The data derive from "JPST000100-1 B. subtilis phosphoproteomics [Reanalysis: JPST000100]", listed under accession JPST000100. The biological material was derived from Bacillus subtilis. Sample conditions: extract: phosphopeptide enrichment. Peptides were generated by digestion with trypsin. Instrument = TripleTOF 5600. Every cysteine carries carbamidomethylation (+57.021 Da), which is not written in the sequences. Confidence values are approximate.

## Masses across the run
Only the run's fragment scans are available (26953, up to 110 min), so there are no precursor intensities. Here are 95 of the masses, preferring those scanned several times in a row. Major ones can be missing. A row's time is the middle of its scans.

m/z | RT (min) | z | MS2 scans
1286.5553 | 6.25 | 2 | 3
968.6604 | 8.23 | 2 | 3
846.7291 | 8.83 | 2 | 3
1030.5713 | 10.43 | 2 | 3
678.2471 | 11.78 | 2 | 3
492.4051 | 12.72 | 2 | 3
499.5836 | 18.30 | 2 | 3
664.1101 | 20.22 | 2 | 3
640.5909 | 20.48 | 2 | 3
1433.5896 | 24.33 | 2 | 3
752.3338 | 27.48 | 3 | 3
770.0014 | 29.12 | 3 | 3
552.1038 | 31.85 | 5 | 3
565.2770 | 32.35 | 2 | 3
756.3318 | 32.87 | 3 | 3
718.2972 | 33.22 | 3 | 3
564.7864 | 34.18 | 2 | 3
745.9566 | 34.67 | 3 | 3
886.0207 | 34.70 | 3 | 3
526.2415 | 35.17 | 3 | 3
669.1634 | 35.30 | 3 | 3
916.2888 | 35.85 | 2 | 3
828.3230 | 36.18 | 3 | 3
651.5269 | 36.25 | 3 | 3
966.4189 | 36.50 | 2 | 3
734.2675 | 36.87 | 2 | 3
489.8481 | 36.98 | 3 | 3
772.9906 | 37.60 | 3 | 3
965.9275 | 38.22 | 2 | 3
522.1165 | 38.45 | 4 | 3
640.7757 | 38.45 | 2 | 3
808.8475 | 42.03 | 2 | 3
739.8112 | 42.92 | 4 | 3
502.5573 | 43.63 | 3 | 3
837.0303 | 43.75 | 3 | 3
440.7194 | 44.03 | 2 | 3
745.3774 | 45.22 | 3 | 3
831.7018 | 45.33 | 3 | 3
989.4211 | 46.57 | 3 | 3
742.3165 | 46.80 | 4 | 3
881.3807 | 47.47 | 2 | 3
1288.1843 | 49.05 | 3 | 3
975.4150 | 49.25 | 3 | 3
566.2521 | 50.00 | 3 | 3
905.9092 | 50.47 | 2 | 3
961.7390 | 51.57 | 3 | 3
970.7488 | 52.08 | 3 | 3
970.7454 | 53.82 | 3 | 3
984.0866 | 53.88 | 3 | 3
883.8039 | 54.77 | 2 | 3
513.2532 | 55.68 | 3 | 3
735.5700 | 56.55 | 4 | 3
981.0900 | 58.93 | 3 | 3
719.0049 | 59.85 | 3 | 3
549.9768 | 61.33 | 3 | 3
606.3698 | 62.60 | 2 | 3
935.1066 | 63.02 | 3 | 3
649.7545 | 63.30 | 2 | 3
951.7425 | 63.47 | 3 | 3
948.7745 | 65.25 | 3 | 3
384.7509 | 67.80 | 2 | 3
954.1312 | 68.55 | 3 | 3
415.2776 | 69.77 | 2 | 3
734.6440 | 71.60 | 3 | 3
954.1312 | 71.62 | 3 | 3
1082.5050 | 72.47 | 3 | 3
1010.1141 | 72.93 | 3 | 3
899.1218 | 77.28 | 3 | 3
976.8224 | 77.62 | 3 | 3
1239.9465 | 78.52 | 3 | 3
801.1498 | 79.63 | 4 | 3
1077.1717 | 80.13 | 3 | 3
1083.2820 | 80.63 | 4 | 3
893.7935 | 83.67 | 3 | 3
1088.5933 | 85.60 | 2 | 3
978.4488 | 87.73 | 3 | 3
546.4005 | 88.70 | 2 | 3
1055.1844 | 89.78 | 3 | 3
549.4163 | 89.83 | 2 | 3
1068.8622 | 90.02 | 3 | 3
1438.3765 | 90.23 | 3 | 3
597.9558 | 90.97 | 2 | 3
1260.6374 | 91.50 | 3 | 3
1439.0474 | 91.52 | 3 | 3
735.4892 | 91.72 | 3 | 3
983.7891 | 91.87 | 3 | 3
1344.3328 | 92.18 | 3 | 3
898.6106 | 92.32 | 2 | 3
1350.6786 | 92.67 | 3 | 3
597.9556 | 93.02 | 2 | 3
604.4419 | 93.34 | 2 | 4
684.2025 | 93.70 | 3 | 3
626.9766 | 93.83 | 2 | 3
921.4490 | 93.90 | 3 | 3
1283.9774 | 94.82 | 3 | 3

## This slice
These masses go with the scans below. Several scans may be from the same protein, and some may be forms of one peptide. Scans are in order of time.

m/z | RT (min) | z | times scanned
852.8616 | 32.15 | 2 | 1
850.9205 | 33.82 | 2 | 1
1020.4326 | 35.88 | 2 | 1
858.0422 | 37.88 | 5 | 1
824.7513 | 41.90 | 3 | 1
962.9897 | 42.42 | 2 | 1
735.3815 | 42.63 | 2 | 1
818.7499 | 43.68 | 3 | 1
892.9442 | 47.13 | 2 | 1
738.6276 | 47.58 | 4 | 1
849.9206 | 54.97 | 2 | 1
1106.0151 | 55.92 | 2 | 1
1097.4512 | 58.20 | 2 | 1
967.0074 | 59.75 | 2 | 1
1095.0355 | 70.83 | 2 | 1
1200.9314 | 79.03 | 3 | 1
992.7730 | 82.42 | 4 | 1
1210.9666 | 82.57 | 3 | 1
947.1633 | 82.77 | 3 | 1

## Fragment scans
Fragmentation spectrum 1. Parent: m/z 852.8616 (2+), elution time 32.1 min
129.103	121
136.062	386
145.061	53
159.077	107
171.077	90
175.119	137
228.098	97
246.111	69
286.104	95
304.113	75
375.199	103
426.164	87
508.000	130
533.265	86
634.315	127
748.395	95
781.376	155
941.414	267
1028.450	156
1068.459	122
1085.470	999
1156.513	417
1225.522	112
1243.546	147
Interpreted peaks:
mz,ion
145.061,int. GS
159.077,b2
175.119,y1
228.098,b3-H2O
246.111,b3
286.104,int. STD-H2O
304.113,int. STD
375.199,y3
533.265,y5
634.315,y6
781.376,y7
941.414,y8
1028.450,y9
1068.459,y10-NH3
1085.470,y10
1156.513,y11
1225.522,y12-H2O
1243.546,y12
Ranked matches:
- TGSTDSAGSCFTGTAER 99%
From: D-alanyl-D-alanine carboxypeptidase DacA (dacA, P08750)

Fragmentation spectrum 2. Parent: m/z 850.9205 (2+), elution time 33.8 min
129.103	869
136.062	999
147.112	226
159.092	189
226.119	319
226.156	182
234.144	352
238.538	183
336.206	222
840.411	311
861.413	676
Interpreted peaks:
mz,ion
129.103,y1-H2O
147.112,y1
159.092,Imm-W
226.119,int. PQ
226.156,b2
234.144,y2
336.206,b3-H2O
840.411,b8
861.413,y7
Ranked matches:
- KPQENGSVPTNWESK 90%
From: Trehalose-6-phosphate hydrolase (treA, P39795)

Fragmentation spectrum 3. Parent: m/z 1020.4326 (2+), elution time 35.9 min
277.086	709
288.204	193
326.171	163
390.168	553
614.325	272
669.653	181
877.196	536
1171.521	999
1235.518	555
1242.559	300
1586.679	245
Interpreted peaks:
mz,ion
277.086,b2
288.204,y2
326.171,b3-CH4SO
390.168,b3
614.325,y5-CH4SO
1171.521,y10-CH4SO
1235.518,y10
1242.559,y11-CH4SO
Ranked matches:
- M(ox)EIGSAEAPEESDNM(ox)EIR 60%
- something unlisted 40%
From: Cell shape-determining protein MreB (mreB, Q01465), if the peptide is right

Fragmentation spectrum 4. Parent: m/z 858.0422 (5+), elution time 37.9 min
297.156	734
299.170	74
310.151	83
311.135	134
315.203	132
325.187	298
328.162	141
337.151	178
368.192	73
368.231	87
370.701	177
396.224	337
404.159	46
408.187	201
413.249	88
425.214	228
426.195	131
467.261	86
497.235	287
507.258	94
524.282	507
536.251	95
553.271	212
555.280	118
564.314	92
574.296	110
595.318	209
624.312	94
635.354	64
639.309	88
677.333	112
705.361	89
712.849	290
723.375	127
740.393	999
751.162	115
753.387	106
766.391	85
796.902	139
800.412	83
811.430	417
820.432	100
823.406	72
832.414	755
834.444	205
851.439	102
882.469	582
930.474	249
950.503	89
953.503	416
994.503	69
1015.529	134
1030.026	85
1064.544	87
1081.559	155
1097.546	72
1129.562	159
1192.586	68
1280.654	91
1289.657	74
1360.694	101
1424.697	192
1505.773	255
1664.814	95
Interpreted peaks:
mz,ion
297.156,int. QAP
299.170,int. VQA
315.203,y3
325.187,int. PVQ
328.162,int. QQA
368.192,int. QAPA
370.701,y7²⁺
396.224,int. APVQ
404.159,int. M(ox)QQ
425.214,int. QQAP
426.195,int. PAQE
497.235,int. PAQEA
524.282,int. PVQAQ
553.271,int. PQAQQ
555.280,b16³⁺
564.314,int. PAAPVQ
595.318,int. PVQAQA
624.312,b6
677.333,b12²⁺
705.361,b7-H2O
712.849,b13²⁺
723.375,b7
740.393,y7
753.387,y15²⁺
796.902,b15²⁺
811.430,y8
823.406,b16-H2O²⁺
832.414,b16²⁺
851.439,b8
882.469,y9
930.474,b18²⁺
950.503,b9
953.503,y10
994.503,b19²⁺
1030.026,b20²⁺
1064.544,y11-NH3
1081.559,y11
1097.546,b10
1129.562,b22²⁺
1192.586,y12-NH3
1280.654,y13
1289.657,b12-CH4SO
1360.694,b13-CH4SO
1424.697,b13
1505.773,y15
Ranked matches:
- KHEAGTVQVM(ox)QQAPAAPVQAQAPQAVQPQAQQAAAPAQEAPK 90%

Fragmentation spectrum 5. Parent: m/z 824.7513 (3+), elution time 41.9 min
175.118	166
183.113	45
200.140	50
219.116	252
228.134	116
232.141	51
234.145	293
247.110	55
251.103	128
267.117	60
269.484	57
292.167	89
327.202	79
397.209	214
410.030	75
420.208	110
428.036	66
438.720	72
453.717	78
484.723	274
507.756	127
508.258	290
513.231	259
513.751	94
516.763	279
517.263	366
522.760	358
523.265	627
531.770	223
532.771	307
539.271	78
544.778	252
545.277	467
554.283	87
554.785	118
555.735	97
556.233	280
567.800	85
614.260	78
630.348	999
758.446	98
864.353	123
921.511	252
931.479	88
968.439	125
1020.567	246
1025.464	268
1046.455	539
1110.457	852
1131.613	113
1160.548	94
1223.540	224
Interpreted peaks:
mz,ion
183.113,b2-CH4SO
219.116,a2
234.145,y2
247.110,b2
327.202,int. VQV
397.209,int. PIGE
420.208,y4
555.735,b9²⁺
556.233,b9²⁺ 13C
630.348,y6
758.446,y7
921.511,y8
1020.567,y9
1046.455,b9-CH4SO
1110.457,b9
1131.613,y10-NH3
1223.540,b10
Ranked matches:
- M(ox)VYREENGDIVQVYKPIGESK with an M+2 precursor 90%
From: Surfactin synthase subunit 2 (srfAB, Q04747)

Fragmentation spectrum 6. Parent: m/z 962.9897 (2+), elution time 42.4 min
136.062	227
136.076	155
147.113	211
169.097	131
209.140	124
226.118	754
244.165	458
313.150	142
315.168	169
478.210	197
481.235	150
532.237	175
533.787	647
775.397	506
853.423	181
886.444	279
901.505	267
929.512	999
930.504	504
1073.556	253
Interpreted peaks:
mz,ion
136.076,Imm-Y
147.113,y1
244.165,y2
313.150,int. PQS
532.237,int. PEYAA
775.397,y7
886.444,y8-NH3
1073.556,y10
Ranked matches:
- ELPAPQSEAVQPEYAAPK 60%
- something unlisted 40%
From: Surfactin synthase subunit 2 (srfAB, Q04747), if the peptide is right

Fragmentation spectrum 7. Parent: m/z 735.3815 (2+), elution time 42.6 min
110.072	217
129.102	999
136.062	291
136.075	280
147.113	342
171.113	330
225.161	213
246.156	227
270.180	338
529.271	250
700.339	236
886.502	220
Interpreted peaks:
mz,ion
171.113,b2
246.156,y2
270.180,b3
529.271,y5
700.339,y7
Ranked matches:
- VAVLGCAVNGPGEAR 90%
From: 4-hydroxy-3-methylbut-2-en-1-yl diphosphate synthase (flavodoxin) (ispG, P54482)

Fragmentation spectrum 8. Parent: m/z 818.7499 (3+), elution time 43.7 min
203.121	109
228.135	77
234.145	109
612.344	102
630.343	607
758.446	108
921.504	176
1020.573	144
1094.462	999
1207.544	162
Interpreted peaks:
mz,ion
203.121,a2
228.135,int. VQ
234.145,y2
630.343,y6
758.446,y7
921.504,y8
1020.573,y9
1094.462,b9
1207.544,b10
Ranked matches:
- MVYREENGDIVQVYKPIGESK 90%
From: Surfactin synthase subunit 2 (srfAB, Q04747)

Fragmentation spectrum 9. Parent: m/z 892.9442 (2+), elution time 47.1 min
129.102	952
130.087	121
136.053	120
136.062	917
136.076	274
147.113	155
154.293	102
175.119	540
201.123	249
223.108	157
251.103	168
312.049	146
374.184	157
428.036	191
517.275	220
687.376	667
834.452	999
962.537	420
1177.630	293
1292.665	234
Interpreted peaks:
mz,ion
136.076,Imm-Y
175.119,y1
201.123,int. SL
223.108,a2
251.103,b2
517.275,y4
687.376,y6
834.452,y7
962.537,y8
1177.630,y11
1292.665,y12
Ranked matches:
- YSLEDSGAKFAVVNER 99%
From: Surfactin synthase subunit 2 (srfAB, Q04747)

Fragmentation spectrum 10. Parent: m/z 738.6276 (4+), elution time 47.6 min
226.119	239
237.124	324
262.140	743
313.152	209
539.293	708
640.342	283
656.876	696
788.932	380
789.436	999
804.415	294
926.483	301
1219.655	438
Interpreted peaks:
mz,ion
539.293,b5
640.342,b6
656.876,y12²⁺
788.932,y14²⁺
Ranked matches:
- DRPAVTYNGQSWTYGELNAKANRLAR 60%
- something unlisted 40%
From: Surfactin synthase subunit 2 (srfAB, Q04747) (or a close relative), if the peptide is right

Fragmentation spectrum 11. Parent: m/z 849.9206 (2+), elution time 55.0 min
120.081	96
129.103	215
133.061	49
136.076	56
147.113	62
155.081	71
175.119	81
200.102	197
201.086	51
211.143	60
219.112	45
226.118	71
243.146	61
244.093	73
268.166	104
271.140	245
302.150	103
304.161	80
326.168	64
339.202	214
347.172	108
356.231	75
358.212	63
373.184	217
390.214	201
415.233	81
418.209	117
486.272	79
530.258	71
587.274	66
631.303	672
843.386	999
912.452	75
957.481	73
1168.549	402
Interpreted peaks:
mz,ion
120.081,Imm-F
175.119,y1
200.102,b3
211.143,int. LP
219.112,int. AF
243.146,a4
271.140,b4
304.161,y2
347.172,int. GAAF
358.212,int. FLP
390.214,a5
418.209,b5
530.258,y4
631.303,y5
843.386,y7
1168.549,y10
Ranked matches:
- AGAAFLPIDPDTPEER 99%
From: Surfactin synthase subunit 2 (srfAB, Q04747)

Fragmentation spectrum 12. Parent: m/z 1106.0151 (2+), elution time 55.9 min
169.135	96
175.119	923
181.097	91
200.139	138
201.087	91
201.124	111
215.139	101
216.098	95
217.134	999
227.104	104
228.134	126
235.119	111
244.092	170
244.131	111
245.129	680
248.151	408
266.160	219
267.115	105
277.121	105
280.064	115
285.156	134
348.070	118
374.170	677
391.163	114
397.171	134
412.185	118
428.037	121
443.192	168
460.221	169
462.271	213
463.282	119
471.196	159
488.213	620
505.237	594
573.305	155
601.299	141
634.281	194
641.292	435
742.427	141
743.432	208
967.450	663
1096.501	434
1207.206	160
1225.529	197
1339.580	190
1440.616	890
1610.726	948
Interpreted peaks:
mz,ion
175.119,y1
200.139,int. NL-CO
215.139,int. IT
216.098,int. TN
217.134,a2
228.134,int. NL
244.092,int. EN
245.129,b2
277.121,int. FE
285.156,int. NLG
374.170,b3
391.163,int. FEN
460.221,a4
488.213,b4
505.237,y4
573.305,a5
601.299,b5
634.281,y5
641.292,b6-NH3
967.450,y8
1096.501,y9
1225.529,y10
1339.580,y11
1440.616,y12
1610.726,y14
Ranked matches:
- PFENLGITNEEGYIETNDR 99%
From: Thioredoxin reductase (trxB, P80880)

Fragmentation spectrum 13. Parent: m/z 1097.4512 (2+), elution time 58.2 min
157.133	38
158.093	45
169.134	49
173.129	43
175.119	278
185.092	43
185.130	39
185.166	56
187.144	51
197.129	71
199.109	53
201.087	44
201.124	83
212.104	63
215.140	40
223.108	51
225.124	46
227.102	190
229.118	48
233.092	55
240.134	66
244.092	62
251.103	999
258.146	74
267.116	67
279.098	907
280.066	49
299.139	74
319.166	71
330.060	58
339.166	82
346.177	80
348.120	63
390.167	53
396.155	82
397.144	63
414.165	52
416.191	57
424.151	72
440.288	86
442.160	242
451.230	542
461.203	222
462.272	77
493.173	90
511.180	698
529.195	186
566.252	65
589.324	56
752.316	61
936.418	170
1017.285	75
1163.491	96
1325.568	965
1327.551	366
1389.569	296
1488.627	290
Interpreted peaks:
mz,ion
158.093,y1-NH3
173.129,int. SI-CO
175.119,y1
199.109,int. PE-CO
201.124,int. SI
227.102,int. PE
251.103,a2
279.098,b2
390.167,int. YPE
414.165,a3
424.151,b3-H2O
442.160,b3
451.230,y3
511.180,b4-H2O
529.195,b4
566.252,y4
1325.568,y11-CH4SO
1389.569,y11
1488.627,y12-CH4SO
Ranked matches:
- DYYSIYPEYGTM(ox)EDFER 90%
From: Trehalose-6-phosphate hydrolase (treA, P39795)

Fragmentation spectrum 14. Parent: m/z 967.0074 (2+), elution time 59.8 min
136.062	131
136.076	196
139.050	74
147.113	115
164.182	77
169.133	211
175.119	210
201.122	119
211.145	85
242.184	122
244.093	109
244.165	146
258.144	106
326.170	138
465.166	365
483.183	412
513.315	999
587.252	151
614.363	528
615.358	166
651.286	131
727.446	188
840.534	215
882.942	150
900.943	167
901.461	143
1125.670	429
Interpreted peaks:
mz,ion
175.119,y1
211.145,int. PI
244.093,int. DQ
326.170,int. PVE
483.183,b5
513.315,y4
614.363,y5
727.446,y6
840.534,y7
1125.670,y10
Ranked matches:
- (pyro)-QADQGPVEGEVILTPIQR 90%
From: Surfactin synthase subunit 2 (srfAB, Q04747) (or a close relative)

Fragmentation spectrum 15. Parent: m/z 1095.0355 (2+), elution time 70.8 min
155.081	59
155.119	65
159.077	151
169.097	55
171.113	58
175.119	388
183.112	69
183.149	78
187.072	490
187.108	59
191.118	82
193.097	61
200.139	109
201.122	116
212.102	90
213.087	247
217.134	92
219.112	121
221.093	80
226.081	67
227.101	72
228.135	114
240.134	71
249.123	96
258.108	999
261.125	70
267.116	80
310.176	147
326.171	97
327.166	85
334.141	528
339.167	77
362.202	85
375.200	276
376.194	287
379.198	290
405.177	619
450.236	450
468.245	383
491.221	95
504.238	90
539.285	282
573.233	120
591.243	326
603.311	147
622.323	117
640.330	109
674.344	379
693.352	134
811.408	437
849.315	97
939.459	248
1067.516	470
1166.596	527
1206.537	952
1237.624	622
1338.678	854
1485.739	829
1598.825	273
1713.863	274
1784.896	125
Interpreted peaks:
mz,ion
159.077,a2
171.113,int. AV
175.119,y1
187.072,b2
191.118,int. AF-CO
200.139,int. VQ-CO
219.112,int. AF
228.135,int. VQ
249.123,int. FT
258.108,b3
334.141,int. FAD
375.200,y3
405.177,b4
504.238,y4
573.233,b6-H2O
591.243,b6
603.311,y5
674.344,y6
811.408,y7
939.459,y8
1067.516,y9
1166.596,y10
1237.624,y11
1338.678,y12
1485.739,y13
1598.825,y14
1713.863,y15
1784.896,y16
Ranked matches:
- DAAFADIFTAVQQHAVEAER 99%
From: Surfactin synthase subunit 2 (srfAB, Q04747)

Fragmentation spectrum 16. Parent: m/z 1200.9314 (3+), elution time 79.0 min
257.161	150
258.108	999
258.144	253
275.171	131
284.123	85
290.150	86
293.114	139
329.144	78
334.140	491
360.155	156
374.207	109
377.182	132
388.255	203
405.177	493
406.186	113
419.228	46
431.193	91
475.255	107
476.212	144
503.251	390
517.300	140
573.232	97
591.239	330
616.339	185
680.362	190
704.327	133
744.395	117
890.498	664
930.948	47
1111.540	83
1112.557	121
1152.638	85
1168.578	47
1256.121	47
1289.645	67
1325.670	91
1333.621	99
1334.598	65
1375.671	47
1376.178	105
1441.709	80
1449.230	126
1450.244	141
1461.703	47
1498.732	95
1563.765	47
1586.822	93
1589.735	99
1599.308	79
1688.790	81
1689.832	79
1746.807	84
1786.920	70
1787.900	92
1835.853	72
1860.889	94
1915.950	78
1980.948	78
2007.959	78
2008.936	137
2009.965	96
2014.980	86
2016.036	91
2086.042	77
Compared with scan 15, the neutral mass is about 1411.72 Da heavier. The peaks in common include scan 15's b3, b4 and b6. Shifted by that mass: that scan's y1 to 1586.822 (y12 here), y3 to 1786.920 (y14 here), y4 to 1915.950 (y15 here), y6 to 2086.042 (y17 here).
Interpreted peaks:
mz,ion
257.161,y2-H2O
258.108,b3
258.144,y2-NH3
275.171,y2
290.150,int. AAF
293.114,int. YE
334.140,int. FAD
374.207,int. PLY
377.182,a4
388.255,y3
405.177,b4
419.228,int. FTAV
476.212,b5
503.251,int. PLYE
517.300,y4
573.232,b6-H2O
591.239,b6
616.339,int. PLYEI
680.362,y5
704.327,b7
744.395,int. PLYEIQ
890.498,y7
1152.638,y9
1289.645,y21²⁺
1375.671,y23²⁺
1376.178,y23²⁺ 13C
1449.230,y24²⁺
1586.822,y12
1786.920,y14
1915.950,y15
2014.980,b19
2086.042,y17
Ranked matches:
- DAAFADIFTAVQQHAVEAERYDYVPLYEIQK 99%
From: Surfactin synthase subunit 2 (srfAB, Q04747)

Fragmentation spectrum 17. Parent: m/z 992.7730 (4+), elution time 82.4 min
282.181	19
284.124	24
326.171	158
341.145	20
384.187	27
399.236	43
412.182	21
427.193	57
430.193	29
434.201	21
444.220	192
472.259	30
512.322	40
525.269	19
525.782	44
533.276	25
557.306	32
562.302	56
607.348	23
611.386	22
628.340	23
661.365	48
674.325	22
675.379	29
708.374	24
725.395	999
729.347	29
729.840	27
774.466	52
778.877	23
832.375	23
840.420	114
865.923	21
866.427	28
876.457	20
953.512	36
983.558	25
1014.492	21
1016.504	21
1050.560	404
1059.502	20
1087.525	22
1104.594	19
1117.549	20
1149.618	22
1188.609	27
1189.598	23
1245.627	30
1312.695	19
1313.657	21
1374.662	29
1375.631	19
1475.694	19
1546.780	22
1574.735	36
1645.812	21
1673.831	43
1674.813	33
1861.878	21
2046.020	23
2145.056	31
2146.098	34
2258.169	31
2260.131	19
Interpreted peaks:
mz,ion
282.181,int. PAL
284.124,int. DPA
326.171,int. PLD
341.145,b4-H2O
412.182,b5-H2O
427.193,y4-NH3
430.193,b5
444.220,y4
525.269,b6-H2O
525.782,y10²⁺
557.306,y5
607.348,int. PLDPAL
628.340,y6
674.325,b7
708.374,y7-NH3
725.395,y7
729.347,b14-H2O²⁺
729.840,b14-NH3²⁺
778.877,b15-H2O²⁺
840.420,y8
865.923,b17²⁺
866.427,b17²⁺ 13C
953.512,y9
1014.492,b20-H2O²⁺
1050.560,y10
1059.502,b10
1149.618,y11
1312.695,y12
1475.694,b14
1574.735,b15
1673.831,b16
1861.878,b18
2046.020,b20
2145.056,b21
2258.169,b22
Ranked matches:
- GETAAIMNDRSVETVVGMLAVLKAGAAYVPLDPALPGDR 99%
From: Surfactin synthase subunit 2 (srfAB, Q04747)

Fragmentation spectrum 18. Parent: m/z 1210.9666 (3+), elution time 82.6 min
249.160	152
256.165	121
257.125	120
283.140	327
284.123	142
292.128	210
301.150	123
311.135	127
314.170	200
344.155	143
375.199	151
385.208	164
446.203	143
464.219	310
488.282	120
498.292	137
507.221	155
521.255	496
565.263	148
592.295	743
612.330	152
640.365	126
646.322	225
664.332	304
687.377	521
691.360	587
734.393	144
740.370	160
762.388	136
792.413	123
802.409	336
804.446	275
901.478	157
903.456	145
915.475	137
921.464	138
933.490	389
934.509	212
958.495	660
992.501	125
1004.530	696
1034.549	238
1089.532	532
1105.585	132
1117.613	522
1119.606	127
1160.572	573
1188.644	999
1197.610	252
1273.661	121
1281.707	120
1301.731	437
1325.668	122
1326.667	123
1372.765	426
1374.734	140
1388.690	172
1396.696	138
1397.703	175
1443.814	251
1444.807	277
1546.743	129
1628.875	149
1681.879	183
Interpreted peaks:
mz,ion
256.165,int. AAI
257.125,int. ANA
283.140,b3-H2O
284.123,b3-NH3
292.128,int. YQ
301.150,b3
314.170,int. IAE
344.155,int. SANA
385.208,int. AIAE
446.203,b4-H2O
464.219,b4
521.255,y5
565.263,b5
592.295,y6
646.322,b6-H2O
664.332,b6
691.360,y7
740.370,b13-H2O²⁺
792.413,b7
804.446,y8
903.456,b8-H2O
915.475,y9-H2O
921.464,b8
933.490,y9
1004.530,y10
1034.549,b9
1117.613,y11
1188.644,y12
1197.610,b10
1301.731,y13
1325.668,b11
1326.667,b11 13C
1372.765,y14
1396.696,b12
1397.703,b12 13C
1443.814,y15
1444.807,y15 13C
1628.875,y17
1681.879,b15
Ranked matches:
- DGKYTVKELYQATAIYSANAAAIAIAEIVAGSETK 99%
From: D-alanyl-D-alanine carboxypeptidase DacA (dacA, P08750)

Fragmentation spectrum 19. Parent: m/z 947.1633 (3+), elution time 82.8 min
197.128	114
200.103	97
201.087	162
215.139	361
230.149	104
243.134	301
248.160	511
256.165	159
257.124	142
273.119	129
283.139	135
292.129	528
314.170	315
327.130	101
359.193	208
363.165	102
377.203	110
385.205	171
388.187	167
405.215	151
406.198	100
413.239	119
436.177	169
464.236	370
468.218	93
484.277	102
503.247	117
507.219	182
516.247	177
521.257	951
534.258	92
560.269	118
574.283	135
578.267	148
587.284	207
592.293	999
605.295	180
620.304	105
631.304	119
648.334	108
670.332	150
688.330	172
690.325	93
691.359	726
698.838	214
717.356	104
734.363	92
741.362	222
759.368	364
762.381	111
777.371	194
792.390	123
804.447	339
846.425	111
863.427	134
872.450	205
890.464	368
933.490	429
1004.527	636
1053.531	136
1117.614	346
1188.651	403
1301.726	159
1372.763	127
Compared with scan 18, the neutral mass is about 791.41 Da lighter. Shared peaks include scan 18's y7, y8, y9, y10, y11, y12, y13 and y14. Shifted by that mass: scan 18's b9 to 243.134 (b2 here), b10 to 406.198 (b3 here), b11 to 534.258 (b4 here), b12 to 605.295 (b5 here), b15 to 890.464 (b8 here).
Interpreted peaks:
mz,ion
200.103,int. QA
201.087,int. AE
215.139,a2
230.149,y2-H2O
243.134,b2
248.160,y2
256.165,int. AAI
257.124,int. ANA
273.119,int. SAN
292.129,int. YQ
314.170,int. IAE
359.193,y3-H2O
363.165,int. YQA
377.203,y3
388.187,b3-H2O
405.215,int. LYQ
406.198,b3
413.239,int. AEIV
464.236,y4
503.247,y5-H2O
516.247,b4-H2O
521.257,y5
534.258,b4
574.283,y6-H2O
587.284,b5-H2O
592.293,y6
605.295,b5
688.330,b6-H2O
691.359,y7
759.368,b7-H2O
777.371,b7
804.447,y8
872.450,b8-H2O
890.464,b8
933.490,y9
1004.527,y10
1053.531,b9
1117.614,y11
1188.651,y12
1301.726,y13
1372.763,y14
Ranked matches:
- ELYQATAIYSANAAAIAIAEIVAGSETK 99%
From: D-alanyl-D-alanine carboxypeptidase DacA (dacA, P08750)

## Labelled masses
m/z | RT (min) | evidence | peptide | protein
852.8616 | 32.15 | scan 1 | TGSTDSAGSCFTGTAER | dacA
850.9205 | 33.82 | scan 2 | KPQENGSVPTNWESK | treA
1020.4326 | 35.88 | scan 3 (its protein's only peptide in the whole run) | M(ox)EIGSAEAPEESDNM(ox)EIR (uncertain) | mreB, if the peptide is right (rests on one peptide)
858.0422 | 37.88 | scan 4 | KHEAGTVQVM(ox)QQAPAAPVQAQAPQAVQPQAQQAAAPAQEAPK | -
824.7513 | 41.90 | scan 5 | M(ox)VYREENGDIVQVYKPIGESK with an M+2 precursor | srfAB
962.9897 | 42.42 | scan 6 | ELPAPQSEAVQPEYAAPK (uncertain) | srfAB, if the peptide is right
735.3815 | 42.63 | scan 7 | VAVLGCAVNGPGEAR | ispG
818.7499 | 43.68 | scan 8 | MVYREENGDIVQVYKPIGESK | srfAB
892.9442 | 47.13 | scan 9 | YSLEDSGAKFAVVNER | srfAB
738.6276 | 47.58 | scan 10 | DRPAVTYNGQSWTYGELNAKANRLAR (uncertain) | srfAB (or a close relative), if the peptide is right
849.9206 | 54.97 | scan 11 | AGAAFLPIDPDTPEER | srfAB
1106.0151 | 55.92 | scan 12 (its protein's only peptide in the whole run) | PFENLGITNEEGYIETNDR | trxB (rests on one peptide)
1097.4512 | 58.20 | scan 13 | DYYSIYPEYGTM(ox)EDFER | treA
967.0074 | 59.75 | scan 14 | (pyro)-QADQGPVEGEVILTPIQR | srfAB (or a close relative)
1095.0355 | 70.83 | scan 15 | DAAFADIFTAVQQHAVEAER | srfAB
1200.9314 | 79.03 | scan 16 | DAAFADIFTAVQQHAVEAERYDYVPLYEIQK | srfAB
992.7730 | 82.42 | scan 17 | GETAAIMNDRSVETVVGMLAVLKAGAAYVPLDPALPGDR | srfAB
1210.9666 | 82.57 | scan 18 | DGKYTVKELYQATAIYSANAAAIAIAEIVAGSETK | dacA
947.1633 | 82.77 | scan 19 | ELYQATAIYSANAAAIAIAEIVAGSETK | dacA

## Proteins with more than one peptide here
- Scans 1, 18 and 19: 3 peptides of D-alanyl-D-alanine carboxypeptidase DacA (dacA, P08750). These scans cover residues 115-149 and 259-275 of its 443 residues.
- Scans 2 and 13: 2 peptides of Trehalose-6-phosphate hydrolase (treA, P39795). These scans cover residues 70-86 and 133-147 of its 561 residues.
- Scans 5, 8, 9, 11, 14, 15, 16 and 17: 7 peptides of Surfactin synthase subunit 2 (srfAB, Q04747). These scans cover residues 308-338, 515-553, 1569-1584, 1587-1602, 3111-3128 and 3174-3194 of its 3583 residues. 1 of the peptides could also come from a close relative. Scans 6 and 10 may belong here too.